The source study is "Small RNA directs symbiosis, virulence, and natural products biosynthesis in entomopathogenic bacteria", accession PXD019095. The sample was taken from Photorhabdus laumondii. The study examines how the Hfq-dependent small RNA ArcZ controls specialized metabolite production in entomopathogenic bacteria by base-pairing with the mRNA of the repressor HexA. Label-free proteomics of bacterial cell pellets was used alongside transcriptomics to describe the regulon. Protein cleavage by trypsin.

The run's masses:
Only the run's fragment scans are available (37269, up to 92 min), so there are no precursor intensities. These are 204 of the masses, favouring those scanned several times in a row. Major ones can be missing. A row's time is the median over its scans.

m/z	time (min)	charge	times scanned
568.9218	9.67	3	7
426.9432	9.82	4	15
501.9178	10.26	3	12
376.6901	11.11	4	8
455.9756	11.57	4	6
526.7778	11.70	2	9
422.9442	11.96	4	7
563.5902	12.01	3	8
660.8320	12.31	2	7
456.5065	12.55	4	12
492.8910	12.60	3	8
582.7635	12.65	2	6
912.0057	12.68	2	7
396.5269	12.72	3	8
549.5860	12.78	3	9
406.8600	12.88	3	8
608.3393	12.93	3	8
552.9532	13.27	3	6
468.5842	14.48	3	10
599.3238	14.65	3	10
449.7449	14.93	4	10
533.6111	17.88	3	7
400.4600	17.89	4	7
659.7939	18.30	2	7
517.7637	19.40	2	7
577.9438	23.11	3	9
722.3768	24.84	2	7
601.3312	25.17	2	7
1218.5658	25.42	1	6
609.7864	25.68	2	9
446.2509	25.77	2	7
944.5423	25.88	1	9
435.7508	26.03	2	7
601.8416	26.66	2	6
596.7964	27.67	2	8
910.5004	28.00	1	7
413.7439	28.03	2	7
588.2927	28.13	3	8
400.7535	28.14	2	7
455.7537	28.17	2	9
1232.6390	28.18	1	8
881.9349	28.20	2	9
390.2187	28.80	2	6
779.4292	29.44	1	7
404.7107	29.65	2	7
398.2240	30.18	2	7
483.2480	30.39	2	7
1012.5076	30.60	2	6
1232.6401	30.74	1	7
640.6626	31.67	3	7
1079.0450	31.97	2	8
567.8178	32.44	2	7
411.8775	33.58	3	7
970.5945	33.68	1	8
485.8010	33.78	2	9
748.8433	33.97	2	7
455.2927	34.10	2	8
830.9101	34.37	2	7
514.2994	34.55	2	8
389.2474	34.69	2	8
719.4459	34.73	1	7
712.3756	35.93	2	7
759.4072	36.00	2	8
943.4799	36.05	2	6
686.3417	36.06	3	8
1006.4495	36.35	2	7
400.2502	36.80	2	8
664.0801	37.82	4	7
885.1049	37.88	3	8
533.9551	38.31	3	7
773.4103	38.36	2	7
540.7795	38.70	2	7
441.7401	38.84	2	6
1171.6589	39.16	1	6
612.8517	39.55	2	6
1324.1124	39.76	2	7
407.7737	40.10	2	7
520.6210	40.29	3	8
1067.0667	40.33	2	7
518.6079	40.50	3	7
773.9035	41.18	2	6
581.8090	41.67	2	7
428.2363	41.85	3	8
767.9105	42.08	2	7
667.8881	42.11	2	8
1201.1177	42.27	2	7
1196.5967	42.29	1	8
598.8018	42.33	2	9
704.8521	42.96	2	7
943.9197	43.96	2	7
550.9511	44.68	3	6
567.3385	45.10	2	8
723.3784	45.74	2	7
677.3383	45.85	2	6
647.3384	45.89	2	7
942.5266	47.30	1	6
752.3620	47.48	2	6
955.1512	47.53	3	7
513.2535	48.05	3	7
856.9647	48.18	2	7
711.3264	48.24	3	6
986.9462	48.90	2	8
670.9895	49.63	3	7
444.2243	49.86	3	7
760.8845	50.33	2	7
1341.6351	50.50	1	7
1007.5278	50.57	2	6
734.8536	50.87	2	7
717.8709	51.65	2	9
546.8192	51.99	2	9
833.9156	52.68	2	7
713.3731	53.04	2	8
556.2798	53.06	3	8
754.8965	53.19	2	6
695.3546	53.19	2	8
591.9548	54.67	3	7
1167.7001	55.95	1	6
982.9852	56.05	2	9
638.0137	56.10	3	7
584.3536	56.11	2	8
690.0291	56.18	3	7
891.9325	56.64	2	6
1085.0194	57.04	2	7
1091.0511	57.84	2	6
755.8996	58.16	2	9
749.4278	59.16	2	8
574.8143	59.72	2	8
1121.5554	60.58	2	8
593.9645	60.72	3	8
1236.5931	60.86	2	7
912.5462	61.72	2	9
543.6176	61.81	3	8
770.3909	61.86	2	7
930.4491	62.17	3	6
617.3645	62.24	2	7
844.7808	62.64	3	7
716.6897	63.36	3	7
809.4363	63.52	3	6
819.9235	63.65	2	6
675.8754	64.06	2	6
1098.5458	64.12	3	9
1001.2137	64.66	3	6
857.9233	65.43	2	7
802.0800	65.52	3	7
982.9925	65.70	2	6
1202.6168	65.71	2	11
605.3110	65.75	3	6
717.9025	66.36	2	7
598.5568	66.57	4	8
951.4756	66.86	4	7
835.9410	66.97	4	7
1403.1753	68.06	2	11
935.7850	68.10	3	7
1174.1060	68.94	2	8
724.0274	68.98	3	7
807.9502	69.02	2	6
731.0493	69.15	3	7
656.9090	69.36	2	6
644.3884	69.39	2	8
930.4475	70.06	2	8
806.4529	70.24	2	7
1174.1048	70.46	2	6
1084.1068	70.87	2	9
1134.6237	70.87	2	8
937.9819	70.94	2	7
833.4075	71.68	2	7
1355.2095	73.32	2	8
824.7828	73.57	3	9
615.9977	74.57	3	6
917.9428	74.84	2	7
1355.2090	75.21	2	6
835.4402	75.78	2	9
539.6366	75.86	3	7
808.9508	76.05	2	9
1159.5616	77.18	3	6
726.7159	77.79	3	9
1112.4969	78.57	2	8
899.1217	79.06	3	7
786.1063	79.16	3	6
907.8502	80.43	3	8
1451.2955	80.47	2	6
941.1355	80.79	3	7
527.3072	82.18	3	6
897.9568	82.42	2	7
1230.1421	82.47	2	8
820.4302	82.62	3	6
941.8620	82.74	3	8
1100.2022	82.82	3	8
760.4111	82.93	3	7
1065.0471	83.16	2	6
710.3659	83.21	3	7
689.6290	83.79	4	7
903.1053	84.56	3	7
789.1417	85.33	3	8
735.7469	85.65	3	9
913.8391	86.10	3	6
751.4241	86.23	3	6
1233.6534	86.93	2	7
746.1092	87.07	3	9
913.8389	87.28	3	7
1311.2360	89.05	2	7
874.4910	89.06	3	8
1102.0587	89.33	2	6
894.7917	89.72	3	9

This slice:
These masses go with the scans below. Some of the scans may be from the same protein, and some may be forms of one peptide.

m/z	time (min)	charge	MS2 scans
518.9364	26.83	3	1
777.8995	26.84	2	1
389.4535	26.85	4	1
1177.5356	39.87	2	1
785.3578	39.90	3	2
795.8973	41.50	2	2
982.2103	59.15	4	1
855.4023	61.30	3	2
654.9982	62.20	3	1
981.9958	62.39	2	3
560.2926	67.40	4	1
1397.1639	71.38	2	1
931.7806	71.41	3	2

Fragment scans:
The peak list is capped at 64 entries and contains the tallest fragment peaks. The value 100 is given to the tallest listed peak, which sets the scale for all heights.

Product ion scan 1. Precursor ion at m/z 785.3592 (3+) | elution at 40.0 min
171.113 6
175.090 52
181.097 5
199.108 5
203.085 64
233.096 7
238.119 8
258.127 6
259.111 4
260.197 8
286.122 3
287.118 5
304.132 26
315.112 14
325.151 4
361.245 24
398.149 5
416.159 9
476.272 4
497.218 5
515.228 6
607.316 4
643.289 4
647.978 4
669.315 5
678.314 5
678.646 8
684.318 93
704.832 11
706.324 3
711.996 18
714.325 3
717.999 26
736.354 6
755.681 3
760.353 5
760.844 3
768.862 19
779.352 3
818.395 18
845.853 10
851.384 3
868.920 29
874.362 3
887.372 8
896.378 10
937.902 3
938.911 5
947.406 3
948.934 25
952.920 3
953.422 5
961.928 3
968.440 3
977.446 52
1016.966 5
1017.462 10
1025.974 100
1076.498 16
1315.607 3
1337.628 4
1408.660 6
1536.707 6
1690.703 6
Peak assignments: y2 = 260.197, y3 = 361.245, y4 = 476.272, y5 = 607.316, y6 = 736.354, y7 = 851.384, y11 = 1337.628, y11++ = 669.315, y12 = 1408.660, y12++ = 704.832, y13 = 1536.707, y13++ = 768.862, y14++ = 818.395, y15++ = 868.920, y16++ = 948.934, y17++ = 977.446, y18++ = 1025.974, y18+++ = 684.318, y19++ = 1076.498, y19+++ = 717.999, b2 = 203.085, b3 = 304.132, y13-NH3++ = 760.353, y17-H2O++ = 968.440, y18-H2O++ = 1016.966, b3-H2O = 286.122, a2 = 175.090, precursor-H2O+++ = 779.352, int. GL = 171.113, int. TP-H2O = 181.097, int. TP = 199.108, int. MT = 233.096, int. PGC[+57.0215] = 315.112, int. TPGC[+57.0215] = 416.159, int. PGC[+57.0215]TV = 515.228, int. PGC[+57.0215]TVQ = 643.289, y13-NH3++ iso1 = 760.844, y18-H2O++ iso1 = 1017.462
Peptide: AMTPGC[+57.0215]TVQAC[+57.0215]GLRDEMDTLK (confidence 99%)
From: thioredoxin-dependent peroxiredoxin (GPY51_01100, A0A6L9JEX2)

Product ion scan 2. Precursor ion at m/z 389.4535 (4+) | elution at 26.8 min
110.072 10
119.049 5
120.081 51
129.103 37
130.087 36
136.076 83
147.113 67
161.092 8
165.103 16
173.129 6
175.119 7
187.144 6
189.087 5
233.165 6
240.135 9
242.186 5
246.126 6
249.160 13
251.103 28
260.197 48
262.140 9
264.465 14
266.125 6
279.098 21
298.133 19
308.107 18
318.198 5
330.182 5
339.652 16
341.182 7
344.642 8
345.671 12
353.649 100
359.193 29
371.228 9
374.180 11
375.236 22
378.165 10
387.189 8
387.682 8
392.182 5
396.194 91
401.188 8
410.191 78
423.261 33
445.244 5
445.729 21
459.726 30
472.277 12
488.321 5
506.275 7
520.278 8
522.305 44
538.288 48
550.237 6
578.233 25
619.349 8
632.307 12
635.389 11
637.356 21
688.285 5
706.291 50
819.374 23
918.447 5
Peak assignments: y1 = 147.113, y2 = 260.197, y3 = 423.261, y4 = 538.288, y5 = 637.356, b2 = 189.087, b5 = 578.233, b6 = 706.291, b6++ = 353.649, b7 = 819.374, b7++ = 410.191, b8 = 918.447, b8++ = 459.726, y1-H2O = 129.103, y1-NH3 = 130.087, y2-H2O = 242.186, y4-H2O = 520.278, y5-H2O = 619.349, b6-H2O = 688.285, b6-H2O++ = 344.642, b7-H2O++ = 401.188, a2 = 161.092, a5 = 550.237, int. DY-CO = 251.103, int. HQ = 266.125, int. DY = 279.098, int. VDY = 378.165, int. DYL = 392.182, immonium H = 110.072, immonium Y = 136.076
Peptide: TSDHHQIVVDYLK (confidence 99%)
From: thioredoxin-dependent peroxiredoxin (GPY51_01100, A0A6L9JEX2)

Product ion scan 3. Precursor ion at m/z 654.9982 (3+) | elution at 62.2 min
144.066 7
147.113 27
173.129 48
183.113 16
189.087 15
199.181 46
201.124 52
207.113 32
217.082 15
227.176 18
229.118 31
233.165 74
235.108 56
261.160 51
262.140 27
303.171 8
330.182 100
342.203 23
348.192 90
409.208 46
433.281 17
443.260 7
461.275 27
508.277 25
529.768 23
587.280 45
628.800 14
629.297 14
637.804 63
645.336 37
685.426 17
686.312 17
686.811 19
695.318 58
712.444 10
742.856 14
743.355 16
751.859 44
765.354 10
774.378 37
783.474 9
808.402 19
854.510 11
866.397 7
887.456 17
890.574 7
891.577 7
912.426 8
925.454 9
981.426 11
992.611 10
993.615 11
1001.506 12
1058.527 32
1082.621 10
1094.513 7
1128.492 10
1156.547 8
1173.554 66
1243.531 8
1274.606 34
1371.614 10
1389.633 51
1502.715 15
Peak assignments: y1 = 147.113, y2 = 262.140, y3 = 409.208, y4 = 508.277, y5 = 645.336, y6 = 774.378, y7 = 887.456, y8 = 1001.506, y9 = 1058.527, y9++ = 529.768, y10 = 1173.554, y10++ = 587.280, y11 = 1274.606, y11++ = 637.804, y12 = 1389.633, y12++ = 695.318, y13 = 1502.715, y13++ = 751.859, y14++ = 808.402, y16++ = 925.454, b2 = 201.124, b3 = 348.192, b4 = 461.275, y11-H2O++ = 628.800, y11-NH3++ = 629.297, y12-H2O = 1371.614, y12-H2O++ = 686.312, y12-NH3++ = 686.811, y13-H2O++ = 742.856, b2-H2O = 183.113, b3-H2O = 330.182, a2 = 173.129, a4 = 433.281, int. DT-CO = 189.087, int. LI-CO = 199.181, int. SF-CO = 207.113, int. DT = 217.082, int. LI = 227.176, int. ID = 229.118, int. FL-CO = 233.165, int. SF = 235.108, int. FL = 261.160, int. LID = 342.203, y13-H2O++ iso1 = 743.355
Peptide: ISFLIDTN[+0.9840]GNIEHVFDK (confidence 99%)
From: thioredoxin-dependent peroxiredoxin (GPY51_01100, A0A6L9JEX2)

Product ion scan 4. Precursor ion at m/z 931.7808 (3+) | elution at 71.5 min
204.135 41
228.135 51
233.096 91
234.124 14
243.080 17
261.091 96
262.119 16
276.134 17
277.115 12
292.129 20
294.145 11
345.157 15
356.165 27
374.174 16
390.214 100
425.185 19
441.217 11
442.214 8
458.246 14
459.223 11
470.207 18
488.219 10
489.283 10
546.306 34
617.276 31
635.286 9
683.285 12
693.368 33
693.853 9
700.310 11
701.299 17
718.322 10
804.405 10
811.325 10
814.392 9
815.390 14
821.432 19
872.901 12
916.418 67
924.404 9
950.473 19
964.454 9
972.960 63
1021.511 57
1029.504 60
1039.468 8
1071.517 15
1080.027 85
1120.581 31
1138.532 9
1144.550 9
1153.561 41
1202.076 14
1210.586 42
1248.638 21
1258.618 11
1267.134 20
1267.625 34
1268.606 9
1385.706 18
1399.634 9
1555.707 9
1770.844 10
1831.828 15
Peak assignments: y2 = 204.135, y3 = 390.214, y4 = 489.283, y5 = 546.306, y6 = 693.368, y7 = 821.432, y8 = 950.473, y9 = 1021.511, y10 = 1120.581, y11 = 1248.638, y12 = 1385.706, y14++ = 815.390, y15++ = 872.901, y16 = 1831.828, y16++ = 916.418, y17++ = 972.960, y18++ = 1029.504, y19++ = 1080.027, y20++ = 1153.561, y21++ = 1210.586, y22++ = 1267.134, b2 = 261.091, b3 = 374.174, b4 = 488.219, b5 = 635.286, y7-NH3 = 804.405, y17-NH3++ = 964.454, y19-NH3++ = 1071.517, y21-NH3++ = 1202.076, y22-NH3++ = 1258.618, b2-H2O = 243.080, b3-H2O = 356.165, b4-H2O = 470.207, b5-H2O = 617.276, b6-H2O = 718.322, a2 = 233.096, int. LN = 228.135, int. NF-CO = 234.124, int. NF = 262.119, int. QF = 276.134, y22++ iso1 = 1267.625
Peptide: EMLNFTLLSDEDHQVAEQFGVWGK (confidence 99%)
From: thioredoxin-dependent peroxiredoxin (GPY51_01100, A0A6L9JEX2)

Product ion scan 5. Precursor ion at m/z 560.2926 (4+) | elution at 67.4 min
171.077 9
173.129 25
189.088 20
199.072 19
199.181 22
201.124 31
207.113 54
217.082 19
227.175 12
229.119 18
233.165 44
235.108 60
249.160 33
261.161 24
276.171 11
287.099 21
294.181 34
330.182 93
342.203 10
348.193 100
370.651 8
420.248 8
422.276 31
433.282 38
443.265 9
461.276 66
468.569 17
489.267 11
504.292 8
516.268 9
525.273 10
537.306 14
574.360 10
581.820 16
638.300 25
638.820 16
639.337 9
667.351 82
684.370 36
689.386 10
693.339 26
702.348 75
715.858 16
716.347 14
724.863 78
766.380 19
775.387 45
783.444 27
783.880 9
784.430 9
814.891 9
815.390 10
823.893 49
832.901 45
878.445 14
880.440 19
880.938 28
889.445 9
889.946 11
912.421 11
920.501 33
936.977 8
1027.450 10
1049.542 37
Relative to scan 3, this peptide measures about 275.17 Da heavier. Shared peaks include that scan's b2, b3 and b4. Shifted by that mass: scan 3's y1 to 422.276 (y3 here), y2 to 537.306 (y4 here), y3 to 684.370 (y5 here), y4 to 783.444 (y6 here), y5 to 920.501 (y7 here).
Peak assignments: y2 = 294.181, y3 = 422.276, y4 = 537.306, y5 = 684.370, y6 = 783.444, y7 = 920.501, y8 = 1049.542, y8++ = 525.273, y9++ = 581.820, y11++ = 667.351, y12++ = 724.863, y13++ = 775.387, y14++ = 832.901, y15++ = 889.445, b2 = 201.124, b3 = 348.193, b4 = 461.276, b5 = 574.360, b6 = 689.386, y2-H2O = 276.171, y8-H2O++ = 516.268, y12-H2O++ = 715.858, y12-NH3++ = 716.347, y13-H2O++ = 766.380, y14-H2O++ = 823.893, y15-H2O++ = 880.440, y16-H2O++ = 936.977, b3-H2O = 330.182, b4-H2O = 443.265, a2 = 173.129, a4 = 433.282, int. DT-CO = 189.088, int. DT-H2O = 199.072, int. LI-CO = 199.181, int. SF-CO = 207.113, int. DT = 217.082, int. LI = 227.175, int. ID = 229.119, int. FL-CO = 233.165, int. SF = 235.108, int. FL = 261.161, int. N[+0.9840]GN = 287.099, int. LID = 342.203, int. FLID = 489.267, y15-H2O++ iso1 = 880.938, y15++ iso1 = 889.946
Peptide: ISFLIDTN[+0.9840]GNIEHVFDKFK (confidence 98%)
From: thioredoxin-dependent peroxiredoxin (GPY51_01100, A0A6L9JEX2)

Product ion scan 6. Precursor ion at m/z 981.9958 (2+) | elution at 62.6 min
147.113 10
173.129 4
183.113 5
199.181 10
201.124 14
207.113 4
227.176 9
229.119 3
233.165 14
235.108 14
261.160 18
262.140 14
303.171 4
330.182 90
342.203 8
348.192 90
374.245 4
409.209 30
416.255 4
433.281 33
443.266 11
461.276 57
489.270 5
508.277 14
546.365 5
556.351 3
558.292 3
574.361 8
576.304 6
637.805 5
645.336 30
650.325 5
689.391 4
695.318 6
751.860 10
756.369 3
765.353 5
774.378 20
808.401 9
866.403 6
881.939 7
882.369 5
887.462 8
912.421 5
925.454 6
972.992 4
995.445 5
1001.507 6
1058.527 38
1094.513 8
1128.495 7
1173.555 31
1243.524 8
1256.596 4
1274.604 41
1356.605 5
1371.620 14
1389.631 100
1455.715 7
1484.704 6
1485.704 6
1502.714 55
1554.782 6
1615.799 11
The same neutral mass as scan 3, in a different charge state and at about the same time. Shared peaks include that scan's y11, y11++, y12, y12++, y13, y13++, y14++ and y16++.
Peak assignments: y1 = 147.113, y2 = 262.140, y3 = 409.209, y4 = 508.277, y5 = 645.336, y6 = 774.378, y7 = 887.462, y8 = 1001.507, y9 = 1058.527, y10 = 1173.555, y11 = 1274.604, y11++ = 637.805, y12 = 1389.631, y12++ = 695.318, y13 = 1502.714, y13++ = 751.860, y14 = 1615.799, y14++ = 808.401, y15++ = 881.939, y16++ = 925.454, b2 = 201.124, b3 = 348.192, b4 = 461.276, b5 = 574.361, b6 = 689.391, b13 = 1455.715, b14 = 1554.782, y6-H2O = 756.369, y11-H2O = 1256.596, y12-H2O = 1371.620, y13-H2O = 1484.704, b2-H2O = 183.113, b3-H2O = 330.182, b4-H2O = 443.266, b5-H2O = 556.351, a2 = 173.129, a4 = 433.281, a5 = 546.365, precursor-H2O++ = 972.992, int. LI-CO = 199.181, int. SF-CO = 207.113, int. LI = 227.176, int. ID = 229.119, int. FL-CO = 233.165, int. SF = 235.108, int. FL = 261.160, int. LID = 342.203, int. FLI = 374.245, int. FLID = 489.270, y13-H2O iso1 = 1485.704
Peptide: ISFLIDTN[+0.9840]GNIEHVFDK (confidence 99%)
From: thioredoxin-dependent peroxiredoxin (GPY51_01100, A0A6L9JEX2)

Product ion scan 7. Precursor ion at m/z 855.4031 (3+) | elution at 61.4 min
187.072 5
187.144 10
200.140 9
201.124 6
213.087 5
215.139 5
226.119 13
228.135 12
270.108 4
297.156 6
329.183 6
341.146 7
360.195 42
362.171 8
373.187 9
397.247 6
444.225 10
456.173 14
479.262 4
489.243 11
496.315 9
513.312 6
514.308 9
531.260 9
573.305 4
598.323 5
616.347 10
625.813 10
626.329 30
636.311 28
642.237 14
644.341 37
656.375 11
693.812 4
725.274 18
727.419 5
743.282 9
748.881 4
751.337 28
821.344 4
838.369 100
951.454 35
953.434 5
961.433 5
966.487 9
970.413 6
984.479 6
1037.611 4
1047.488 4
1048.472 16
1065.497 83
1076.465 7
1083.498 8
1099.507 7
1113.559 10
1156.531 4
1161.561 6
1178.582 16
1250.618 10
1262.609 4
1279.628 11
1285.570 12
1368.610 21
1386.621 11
Peak assignments: y3 = 360.195, y4 = 489.243, y5 = 636.311, y6 = 751.337, y7 = 838.369, y8 = 951.454, y9 = 1065.497, y10 = 1178.582, y11 = 1279.628, b3 = 297.156, b4 = 444.225, b5 = 531.260, b6 = 644.341, b9 = 984.479, b10 = 1099.507, b11 = 1156.531, b12 = 1285.570, b13 = 1386.621, y7-NH3 = 821.344, y9-H2O = 1047.488, y9-NH3 = 1048.472, y10-NH3 = 1161.561, y11-NH3 = 1262.609, b6-H2O = 626.329, b13-H2O = 1368.610, a6 = 616.347, int. GE = 187.072, int. TI-CO = 187.144, int. IN-CO = 200.140, int. SL = 201.124, int. PD = 213.087, int. TI = 215.139, int. PQ = 226.119, int. IN = 228.135, int. TIN = 329.183, int. PDQ = 341.146, int. PQF = 373.187, int. PDQD = 456.173, int. PQFSL = 573.305, int. PDQDGE = 642.237
Peptide: APQFSLPDQDGETINLSDFEGQR (confidence 99%)
From: thioredoxin-dependent peroxiredoxin (GPY51_01100, A0A6L9JEX2)

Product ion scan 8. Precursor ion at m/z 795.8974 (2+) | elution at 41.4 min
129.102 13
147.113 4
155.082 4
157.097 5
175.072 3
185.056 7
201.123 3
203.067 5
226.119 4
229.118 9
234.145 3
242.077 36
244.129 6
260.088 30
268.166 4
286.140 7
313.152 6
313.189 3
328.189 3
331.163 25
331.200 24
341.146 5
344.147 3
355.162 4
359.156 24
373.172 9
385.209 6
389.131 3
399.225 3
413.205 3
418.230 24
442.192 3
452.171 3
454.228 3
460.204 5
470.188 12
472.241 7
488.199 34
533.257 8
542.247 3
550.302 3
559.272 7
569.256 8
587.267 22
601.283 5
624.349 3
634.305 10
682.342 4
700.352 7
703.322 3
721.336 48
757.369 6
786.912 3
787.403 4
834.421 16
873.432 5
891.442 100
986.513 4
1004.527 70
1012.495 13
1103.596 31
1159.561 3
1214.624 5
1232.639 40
Peak assignments: y1 = 147.113, y2 = 234.145, y3 = 331.200, y4 = 418.230, y5 = 533.257, y6 = 634.305, y7 = 721.336, y8 = 834.421, y9 = 891.442, y10 = 1004.527, y11 = 1103.596, y12 = 1232.639, b2 = 203.067, b3 = 260.088, b4 = 359.156, b5 = 488.199, b6 = 587.267, b7 = 700.352, b8 = 757.369, y1-H2O = 129.102, y3-H2O = 313.189, y7-H2O = 703.322, y9-H2O = 873.432, y10-H2O = 986.513, y12-H2O = 1214.624, b2-H2O = 185.056, b3-H2O = 242.077, b4-H2O = 341.146, b5-H2O = 470.188, b6-H2O = 569.256, b7-H2O = 682.342, a2 = 175.072, a4 = 331.163, a5 = 460.204, a6 = 559.272, int. GV = 157.097, int. IS = 201.123, int. SGV-H2O = 226.119, int. VE = 229.118, int. SGV = 244.129, int. GVE = 286.140, int. VEV = 328.189, int. SGVE = 373.172, int. GVEV = 385.209, int. EVLG = 399.225
Peptide: DSGVEVLGISTDSPSK (confidence 99%)
From: thioredoxin-dependent peroxiredoxin (GPY51_01100, A0A6L9JEX2)

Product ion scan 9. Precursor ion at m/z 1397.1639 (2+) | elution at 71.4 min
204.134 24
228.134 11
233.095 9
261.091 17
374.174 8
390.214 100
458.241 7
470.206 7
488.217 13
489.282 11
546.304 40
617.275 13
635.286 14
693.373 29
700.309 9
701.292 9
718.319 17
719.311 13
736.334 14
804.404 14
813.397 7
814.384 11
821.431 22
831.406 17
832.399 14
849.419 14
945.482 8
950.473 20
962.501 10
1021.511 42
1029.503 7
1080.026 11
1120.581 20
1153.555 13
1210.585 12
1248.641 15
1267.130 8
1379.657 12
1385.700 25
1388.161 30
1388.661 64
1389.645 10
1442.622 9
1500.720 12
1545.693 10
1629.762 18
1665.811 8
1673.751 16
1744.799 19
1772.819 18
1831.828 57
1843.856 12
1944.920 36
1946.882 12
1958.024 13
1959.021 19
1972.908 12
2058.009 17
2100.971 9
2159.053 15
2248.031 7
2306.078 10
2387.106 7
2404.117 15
Same neutral mass as scan 4, at another charge and at about the same time. Shared peaks include scan 4's y11, y12, y16, y18++, y19++, y20++, y21++ and y22++.
Peak assignments: y2 = 204.134, y3 = 390.214, y4 = 489.282, y5 = 546.304, y6 = 693.373, y7 = 821.431, y8 = 950.473, y9 = 1021.511, y10 = 1120.581, y11 = 1248.641, y12 = 1385.700, y13 = 1500.720, y14 = 1629.762, y15 = 1744.799, y16 = 1831.828, y17 = 1944.920, y18 = 2058.009, y18++ = 1029.503, y19 = 2159.053, y19++ = 1080.026, y20++ = 1153.555, y21++ = 1210.585, y22++ = 1267.130, b2 = 261.091, b3 = 374.174, b4 = 488.217, b5 = 635.286, b6 = 736.334, b7 = 849.419, b8 = 962.501, b13 = 1545.693, b14 = 1673.751, b15 = 1772.819, b16 = 1843.856, b17 = 1972.908, b18 = 2100.971, b19 = 2248.031, b21 = 2404.117, y7-NH3 = 804.404, b4-H2O = 470.206, b5-H2O = 617.275, b6-H2O = 718.319, b6-NH3 = 719.311, b7-H2O = 831.406, b7-NH3 = 832.399, b8-NH3 = 945.482, b21-NH3 = 2387.106, a2 = 233.095, precursor-H2O++ = 1388.161, precursor-NH3++ = 1388.661, int. LN = 228.134
Peptide: EMLNFTLLSDEDHQVAEQFGVWGK (confidence 99%)
From: thioredoxin-dependent peroxiredoxin (GPY51_01100, A0A6L9JEX2)

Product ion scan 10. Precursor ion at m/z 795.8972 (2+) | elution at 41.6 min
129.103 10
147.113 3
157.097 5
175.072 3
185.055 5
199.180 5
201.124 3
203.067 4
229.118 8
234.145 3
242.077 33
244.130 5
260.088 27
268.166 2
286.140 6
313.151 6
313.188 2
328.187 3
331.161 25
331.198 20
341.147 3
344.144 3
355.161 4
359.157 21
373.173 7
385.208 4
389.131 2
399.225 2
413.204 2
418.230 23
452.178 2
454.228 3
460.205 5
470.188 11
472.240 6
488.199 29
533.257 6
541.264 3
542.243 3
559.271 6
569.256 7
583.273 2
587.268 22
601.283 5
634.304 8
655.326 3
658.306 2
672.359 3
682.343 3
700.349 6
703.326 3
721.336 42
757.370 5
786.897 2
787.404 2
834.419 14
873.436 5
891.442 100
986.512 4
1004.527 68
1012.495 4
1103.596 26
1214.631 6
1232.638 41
Same precursor as scan 8 and at about the same time. The peaks in common include that scan's y5, y6, y7, y8, y9, y10, y11 and y12.
Peak assignments: y1 = 147.113, y2 = 234.145, y3 = 331.198, y4 = 418.230, y5 = 533.257, y6 = 634.304, y7 = 721.336, y8 = 834.419, y9 = 891.442, y10 = 1004.527, y11 = 1103.596, y12 = 1232.638, b2 = 203.067, b3 = 260.088, b4 = 359.157, b5 = 488.199, b6 = 587.268, b7 = 700.349, b8 = 757.370, y1-H2O = 129.103, y3-H2O = 313.188, y7-H2O = 703.326, y9-H2O = 873.436, y10-H2O = 986.512, y12-H2O = 1214.631, b2-H2O = 185.055, b3-H2O = 242.077, b4-H2O = 341.147, b5-H2O = 470.188, b6-H2O = 569.256, b7-H2O = 682.343, a2 = 175.072, a4 = 331.161, a5 = 460.205, a6 = 559.271, a7 = 672.359, precursor-H2O++ = 786.897, int. GV = 157.097, int. IS = 201.124, int. VE = 229.118, int. SGV = 244.130, int. GVE = 286.140, int. VEV = 328.187, int. SGVE = 373.173, int. GVEV = 385.208, int. EVLG = 399.225, precursor-H2O++ iso1 = 787.404
Peptide: DSGVEVLGISTDSPSK (confidence 99%)
From: thioredoxin-dependent peroxiredoxin (GPY51_01100, A0A6L9JEX2)

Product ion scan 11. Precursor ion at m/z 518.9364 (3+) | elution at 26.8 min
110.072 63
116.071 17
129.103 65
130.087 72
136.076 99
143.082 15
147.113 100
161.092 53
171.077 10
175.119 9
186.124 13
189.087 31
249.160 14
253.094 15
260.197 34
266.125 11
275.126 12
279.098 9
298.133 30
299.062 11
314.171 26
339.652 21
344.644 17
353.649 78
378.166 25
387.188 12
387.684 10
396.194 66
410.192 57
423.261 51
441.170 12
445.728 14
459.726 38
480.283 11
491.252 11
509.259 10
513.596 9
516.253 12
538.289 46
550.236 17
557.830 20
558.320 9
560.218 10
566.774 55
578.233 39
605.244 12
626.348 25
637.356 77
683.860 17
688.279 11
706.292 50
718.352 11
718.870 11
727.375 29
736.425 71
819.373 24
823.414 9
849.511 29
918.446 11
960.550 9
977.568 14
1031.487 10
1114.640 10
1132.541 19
The same neutral mass as scan 2, in a different charge state and at about the same time. The peaks in common include that scan's b7++, b8, b8++, y1, y2, y3, y4 and y5.
Peak assignments: y1 = 147.113, y2 = 260.197, y3 = 423.261, y4 = 538.289, y5 = 637.356, y6 = 736.425, y7 = 849.511, y8 = 977.568, y10++ = 626.348, y11++ = 683.860, y12++ = 727.375, b2 = 189.087, b4 = 441.170, b5 = 578.233, b6 = 706.292, b6++ = 353.649, b7 = 819.373, b7++ = 410.192, b8 = 918.446, b8++ = 459.726, b9++ = 509.259, b10 = 1132.541, b10++ = 566.774, y1-H2O = 129.103, y1-NH3 = 130.087, y8-NH3 = 960.550, y8-H2O++ = 480.283, y12-NH3++ = 718.870, b2-H2O = 171.077, b5-H2O = 560.218, b6-H2O = 688.279, b6-H2O++ = 344.644, a2 = 161.092, a5 = 550.236, int. DH = 253.094, int. HQ = 266.125, int. HH = 275.126, int. DY = 279.098, int. VVD = 314.171, int. VDY = 378.166, int. VDYL = 491.252, immonium H = 110.072, immonium Y = 136.076
Peptide: TSDHHQIVVDYLK (confidence 99%)
From: thioredoxin-dependent peroxiredoxin (GPY51_01100, A0A6L9JEX2)

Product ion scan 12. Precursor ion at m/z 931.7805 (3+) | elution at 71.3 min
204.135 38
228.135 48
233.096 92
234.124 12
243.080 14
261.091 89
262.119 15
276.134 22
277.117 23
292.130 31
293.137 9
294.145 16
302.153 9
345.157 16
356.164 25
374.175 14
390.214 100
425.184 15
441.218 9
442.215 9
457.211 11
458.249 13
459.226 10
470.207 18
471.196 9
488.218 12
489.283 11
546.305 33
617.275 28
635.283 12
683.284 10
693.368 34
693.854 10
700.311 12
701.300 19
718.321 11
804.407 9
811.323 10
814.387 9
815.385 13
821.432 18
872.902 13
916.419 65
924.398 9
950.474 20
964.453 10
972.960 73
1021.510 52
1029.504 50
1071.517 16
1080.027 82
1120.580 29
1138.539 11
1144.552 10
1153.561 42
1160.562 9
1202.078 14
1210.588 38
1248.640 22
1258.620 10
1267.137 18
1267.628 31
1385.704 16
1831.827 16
Same precursor as scan 4 and at about the same time. The peaks in common include that scan's y15++, y16, y16++, y17++, y18++, y19++, y20++ and y21++.
Peak assignments: y2 = 204.135, y3 = 390.214, y4 = 489.283, y5 = 546.305, y6 = 693.368, y7 = 821.432, y8 = 950.474, y9 = 1021.510, y10 = 1120.580, y11 = 1248.640, y12 = 1385.704, y14++ = 815.385, y15++ = 872.902, y16 = 1831.827, y16++ = 916.419, y17++ = 972.960, y18++ = 1029.504, y19++ = 1080.027, y20++ = 1153.561, y21++ = 1210.588, b2 = 261.091, b3 = 374.175, b4 = 488.218, b5 = 635.283, y7-NH3 = 804.407, y17-NH3++ = 964.453, y19-NH3++ = 1071.517, y21-NH3++ = 1202.078, y22-NH3++ = 1258.620, b2-H2O = 243.080, b3-H2O = 356.164, b4-H2O = 470.207, b4-NH3 = 471.196, b5-H2O = 617.275, b6-H2O = 718.321, a2 = 233.096, int. LN = 228.135, int. NF-CO = 234.124, int. NF = 262.119, int. QF = 276.134
Peptide: EMLNFTLLSDEDHQVAEQFGVWGK (confidence 99%)
From: thioredoxin-dependent peroxiredoxin (GPY51_01100, A0A6L9JEX2)

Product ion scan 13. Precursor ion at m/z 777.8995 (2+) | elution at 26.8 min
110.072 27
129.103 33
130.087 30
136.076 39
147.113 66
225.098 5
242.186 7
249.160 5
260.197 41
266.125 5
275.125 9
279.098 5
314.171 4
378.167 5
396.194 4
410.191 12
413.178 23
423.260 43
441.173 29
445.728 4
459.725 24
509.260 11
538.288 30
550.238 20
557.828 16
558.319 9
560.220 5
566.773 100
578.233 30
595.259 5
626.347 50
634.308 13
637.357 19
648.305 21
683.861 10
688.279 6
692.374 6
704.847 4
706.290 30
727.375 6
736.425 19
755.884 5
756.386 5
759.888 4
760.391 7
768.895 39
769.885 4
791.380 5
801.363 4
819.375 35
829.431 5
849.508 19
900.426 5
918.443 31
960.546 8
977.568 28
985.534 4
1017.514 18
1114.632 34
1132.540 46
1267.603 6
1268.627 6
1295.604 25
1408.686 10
Same neutral mass as scan 2, at another charge and at about the same time. The peaks in common include scan 2's b7++, b8, b8++, y1, y2, y3, y4 and y5.
Peak assignments: y1 = 147.113, y2 = 260.197, y3 = 423.260, y4 = 538.288, y5 = 637.357, y6 = 736.425, y7 = 849.508, y8 = 977.568, y9 = 1114.632, y10++ = 626.347, y11++ = 683.861, y12++ = 727.375, b4 = 441.173, b5 = 578.233, b6 = 706.290, b7 = 819.375, b7++ = 410.191, b8 = 918.443, b8++ = 459.725, b9 = 1017.514, b9++ = 509.260, b10 = 1132.540, b10++ = 566.773, b11 = 1295.604, b11++ = 648.305, b12 = 1408.686, b12++ = 704.847, y1-H2O = 129.103, y1-NH3 = 130.087, y2-H2O = 242.186, y8-NH3 = 960.546, b5-H2O = 560.220, b6-H2O = 688.279, b7-H2O = 801.363, b8-H2O = 900.426, a4 = 413.178, a5 = 550.238, a7 = 791.380, a11 = 1267.603, precursor-H2O++ = 768.895, int. HQ = 266.125, int. HH = 275.125, int. DY = 279.098, int. VVD = 314.171, int. VDY = 378.167, immonium H = 110.072, immonium Y = 136.076, a11 iso1 = 1268.627
Peptide: TSDHHQIVVDYLK (confidence 99%)
From: thioredoxin-dependent peroxiredoxin (GPY51_01100, A0A6L9JEX2)

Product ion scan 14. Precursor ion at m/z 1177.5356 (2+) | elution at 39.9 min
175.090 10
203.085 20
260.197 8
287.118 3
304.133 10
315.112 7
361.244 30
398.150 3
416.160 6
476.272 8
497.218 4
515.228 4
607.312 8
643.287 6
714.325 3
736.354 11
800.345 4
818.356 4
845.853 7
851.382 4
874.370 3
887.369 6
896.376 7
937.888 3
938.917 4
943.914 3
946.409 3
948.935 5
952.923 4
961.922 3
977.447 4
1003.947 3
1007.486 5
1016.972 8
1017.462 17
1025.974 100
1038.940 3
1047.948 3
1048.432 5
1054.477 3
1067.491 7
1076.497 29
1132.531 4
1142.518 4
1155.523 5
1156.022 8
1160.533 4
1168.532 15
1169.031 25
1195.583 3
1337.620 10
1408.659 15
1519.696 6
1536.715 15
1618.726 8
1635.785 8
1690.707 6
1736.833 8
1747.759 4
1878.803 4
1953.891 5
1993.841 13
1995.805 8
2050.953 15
The same neutral mass as scan 1, at another charge and at about the same time. Shared peaks include scan 1's y7, y11, y12, y13, y16++, y17++, y18++ and y19++.
Peak assignments: y2 = 260.197, y3 = 361.244, y4 = 476.272, y5 = 607.312, y6 = 736.354, y7 = 851.382, y8 = 1007.486, y11 = 1337.620, y12 = 1408.659, y13 = 1536.715, y14 = 1635.785, y15 = 1736.833, y16++ = 948.935, y17 = 1953.891, y17++ = 977.447, y18 = 2050.953, y18++ = 1025.974, y19++ = 1076.497, b2 = 203.085, b3 = 304.133, b8 = 818.356, b9 = 946.409, b15 = 1618.726, b16 = 1747.759, b17 = 1878.803, b18 = 1993.841, b19++ = 1047.948, y13-NH3 = 1519.696, y18-H2O++ = 1016.972, y19-H2O++ = 1067.491, b8-H2O = 800.345, b19-H2O++ = 1038.940, a2 = 175.090, precursor-H2O++ = 1168.532, precursor-NH3++ = 1169.031, int. PGC[+57.0215] = 315.112, int. TPGC[+57.0215] = 416.160, int. PGC[+57.0215]TV = 515.228, int. PGC[+57.0215]TVQ = 643.287, y18-H2O++ iso1 = 1017.462, b19++ iso1 = 1048.432
Peptide: AMTPGC[+57.0215]TVQAC[+57.0215]GLRDEMDTLK (confidence 99%)
From: thioredoxin-dependent peroxiredoxin (GPY51_01100, A0A6L9JEX2)

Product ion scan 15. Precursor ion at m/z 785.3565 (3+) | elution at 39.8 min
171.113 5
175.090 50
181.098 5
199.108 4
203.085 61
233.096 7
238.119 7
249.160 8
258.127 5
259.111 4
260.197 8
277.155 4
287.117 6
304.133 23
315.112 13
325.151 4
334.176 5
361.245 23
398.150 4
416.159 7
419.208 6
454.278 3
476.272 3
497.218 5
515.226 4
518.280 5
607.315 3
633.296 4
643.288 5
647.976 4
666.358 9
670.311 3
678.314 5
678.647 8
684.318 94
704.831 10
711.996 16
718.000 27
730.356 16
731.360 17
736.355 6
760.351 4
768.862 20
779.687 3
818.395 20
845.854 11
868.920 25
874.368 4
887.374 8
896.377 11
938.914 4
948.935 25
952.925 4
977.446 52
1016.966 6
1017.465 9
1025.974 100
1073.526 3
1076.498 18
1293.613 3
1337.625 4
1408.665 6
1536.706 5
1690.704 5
Same precursor as scan 1 and at about the same time. The peaks in common include that scan's y14++, y15++, y16++, y17++, y18++, y18+++, y19++ and y19+++.
Peak assignments: y2 = 260.197, y3 = 361.245, y4 = 476.272, y5 = 607.315, y6 = 736.355, y11 = 1337.625, y12 = 1408.665, y12++ = 704.831, y13 = 1536.706, y13++ = 768.862, y14++ = 818.395, y15++ = 868.920, y16++ = 948.935, y17++ = 977.446, y18++ = 1025.974, y18+++ = 684.318, y19++ = 1076.498, y19+++ = 718.000, b2 = 203.085, b3 = 304.133, y13-NH3++ = 760.351, y18-H2O++ = 1016.966, a2 = 175.090, precursor-NH3+++ = 779.687, int. GL = 171.113, int. TP-H2O = 181.098, int. TP = 199.108, int. MT = 233.096, int. PGC[+57.0215] = 315.112, int. TPGC[+57.0215] = 416.159, int. PGC[+57.0215]TV = 515.226, int. PGC[+57.0215]TVQ = 643.288, y18-H2O++ iso1 = 1017.465
Peptide: AMTPGC[+57.0215]TVQAC[+57.0215]GLRDEMDTLK (confidence 99%)
From: thioredoxin-dependent peroxiredoxin (GPY51_01100, A0A6L9JEX2)

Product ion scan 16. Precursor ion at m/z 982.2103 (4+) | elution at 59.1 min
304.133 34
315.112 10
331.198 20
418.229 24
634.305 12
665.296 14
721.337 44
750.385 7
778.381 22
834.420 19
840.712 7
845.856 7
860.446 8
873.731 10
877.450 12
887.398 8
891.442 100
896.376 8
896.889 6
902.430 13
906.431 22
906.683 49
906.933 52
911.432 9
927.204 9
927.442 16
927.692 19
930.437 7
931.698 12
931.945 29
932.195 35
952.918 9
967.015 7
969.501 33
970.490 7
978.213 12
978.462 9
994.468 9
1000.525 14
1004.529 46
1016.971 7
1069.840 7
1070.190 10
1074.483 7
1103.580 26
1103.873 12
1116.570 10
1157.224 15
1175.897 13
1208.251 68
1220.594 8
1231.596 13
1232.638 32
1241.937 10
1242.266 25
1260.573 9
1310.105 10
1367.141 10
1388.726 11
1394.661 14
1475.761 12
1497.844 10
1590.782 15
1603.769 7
Compared with scan 1, this peptide measures about 1571.76 Da heavier. Shared peaks include that scan's b3. Moved by the same mass, divided by the ion's charge: scan 1's y18+++ to 1208.251 (y34+++ here), y19+++ to 1241.937 (y35+++ here).
Peak assignments: y3 = 331.198, y4 = 418.229, y6 = 634.305, y7 = 721.337, y8 = 834.420, y9 = 891.442, y10 = 1004.529, y11 = 1103.580, y12 = 1232.638, y14 = 1388.726, y15 = 1475.761, y16 = 1590.782, y19++ = 967.015, y30+++ = 1069.840, y33+++ = 1175.897, y34+++ = 1208.251, y34++++ = 906.431, y35+++ = 1241.937, y35++++ = 931.698, b3 = 304.133, b36+++ = 1260.573, int. PGC[+57.0215] = 315.112, y34++++ iso1 = 906.683, y34++++ iso2 = 906.933, y35++++ iso1 = 931.945, y35++++ iso2 = 932.195, y30+++ iso1 = 1070.190, y35+++ iso1 = 1242.266
Peptide: AMTPGC[+57.0215]TVQAC[+57.0215]GLRDEMDTLKDSGVEVLGISTDSPSK (confidence 99%)
From: thioredoxin-dependent peroxiredoxin (GPY51_01100, A0A6L9JEX2)

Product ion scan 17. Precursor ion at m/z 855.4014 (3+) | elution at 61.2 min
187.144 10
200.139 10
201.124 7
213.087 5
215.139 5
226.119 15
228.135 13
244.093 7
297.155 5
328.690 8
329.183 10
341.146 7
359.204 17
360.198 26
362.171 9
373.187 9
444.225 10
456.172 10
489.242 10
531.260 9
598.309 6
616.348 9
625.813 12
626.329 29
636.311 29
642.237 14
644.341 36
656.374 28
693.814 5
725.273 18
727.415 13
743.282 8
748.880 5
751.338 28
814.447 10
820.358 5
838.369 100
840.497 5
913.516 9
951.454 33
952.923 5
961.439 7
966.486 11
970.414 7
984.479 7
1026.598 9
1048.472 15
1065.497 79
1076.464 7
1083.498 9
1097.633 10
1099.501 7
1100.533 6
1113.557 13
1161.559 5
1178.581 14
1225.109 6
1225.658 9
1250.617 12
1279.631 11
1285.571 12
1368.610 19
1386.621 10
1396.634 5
The same precursor as scan 7 and at about the same time. The peaks in common include that scan's y4, y5, y6, y7, y8, y9, y10 and y11.
Peak assignments: y3 = 360.198, y4 = 489.242, y5 = 636.311, y6 = 751.338, y7 = 838.369, y8 = 951.454, y9 = 1065.497, y10 = 1178.581, y11 = 1279.631, b3 = 297.155, b4 = 444.225, b5 = 531.260, b6 = 644.341, b9 = 984.479, b10 = 1099.501, b12 = 1285.571, b13 = 1386.621, y7-H2O = 820.358, y9-NH3 = 1048.472, y10-NH3 = 1161.559, b6-H2O = 626.329, b13-H2O = 1368.610, a6 = 616.348, int. TI-CO = 187.144, int. IN-CO = 200.139, int. SL = 201.124, int. PD = 213.087, int. TI = 215.139, int. PQ = 226.119, int. IN = 228.135, int. DQ = 244.093, int. TIN = 329.183, int. PDQ = 341.146, int. PQF = 373.187, int. PDQD = 456.172, int. PDQDGE = 642.237
Peptide: APQFSLPDQDGETINLSDFEGQR (confidence 99%)
From: thioredoxin-dependent peroxiredoxin (GPY51_01100, A0A6L9JEX2)

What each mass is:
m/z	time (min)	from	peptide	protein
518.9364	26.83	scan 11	TSDHHQIVVDYLK	thioredoxin-dependent peroxiredoxin (A0A6L9JEX2)
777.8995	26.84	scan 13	TSDHHQIVVDYLK	thioredoxin-dependent peroxiredoxin (A0A6L9JEX2)
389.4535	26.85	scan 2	TSDHHQIVVDYLK	thioredoxin-dependent peroxiredoxin (A0A6L9JEX2)
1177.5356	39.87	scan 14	AMTPGC[+57.0215]TVQAC[+57.0215]GLRDEMDTLK	thioredoxin-dependent peroxiredoxin (A0A6L9JEX2)
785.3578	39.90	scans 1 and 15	AMTPGC[+57.0215]TVQAC[+57.0215]GLRDEMDTLK	thioredoxin-dependent peroxiredoxin (A0A6L9JEX2)
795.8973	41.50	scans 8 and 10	DSGVEVLGISTDSPSK	thioredoxin-dependent peroxiredoxin (A0A6L9JEX2)
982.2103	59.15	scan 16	AMTPGC[+57.0215]TVQAC[+57.0215]GLRDEMDTLKDSGVEVLGISTDSPSK	thioredoxin-dependent peroxiredoxin (A0A6L9JEX2)
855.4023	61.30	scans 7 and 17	APQFSLPDQDGETINLSDFEGQR	thioredoxin-dependent peroxiredoxin (A0A6L9JEX2)
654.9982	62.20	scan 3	ISFLIDTN[+0.9840]GNIEHVFDK	thioredoxin-dependent peroxiredoxin (A0A6L9JEX2)
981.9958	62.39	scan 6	ISFLIDTN[+0.9840]GNIEHVFDK	thioredoxin-dependent peroxiredoxin (A0A6L9JEX2)
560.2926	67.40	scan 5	ISFLIDTN[+0.9840]GNIEHVFDKFK	thioredoxin-dependent peroxiredoxin (A0A6L9JEX2)
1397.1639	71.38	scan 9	EMLNFTLLSDEDHQVAEQFGVWGK	thioredoxin-dependent peroxiredoxin (A0A6L9JEX2)
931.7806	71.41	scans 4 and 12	EMLNFTLLSDEDHQVAEQFGVWGK	thioredoxin-dependent peroxiredoxin (A0A6L9JEX2)

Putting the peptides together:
- Scans 1, 2, 3, 4, 5, 6, 7, 8, 9, 10, 11, 12, 13, 14, 15, 16 and 17: 8 peptides of thioredoxin-dependent peroxiredoxin (GPY51_01100, A0A6L9JEX2). These scans cover residues 10-32, 41-77, 85-108 and 122-153 of its 156 residues.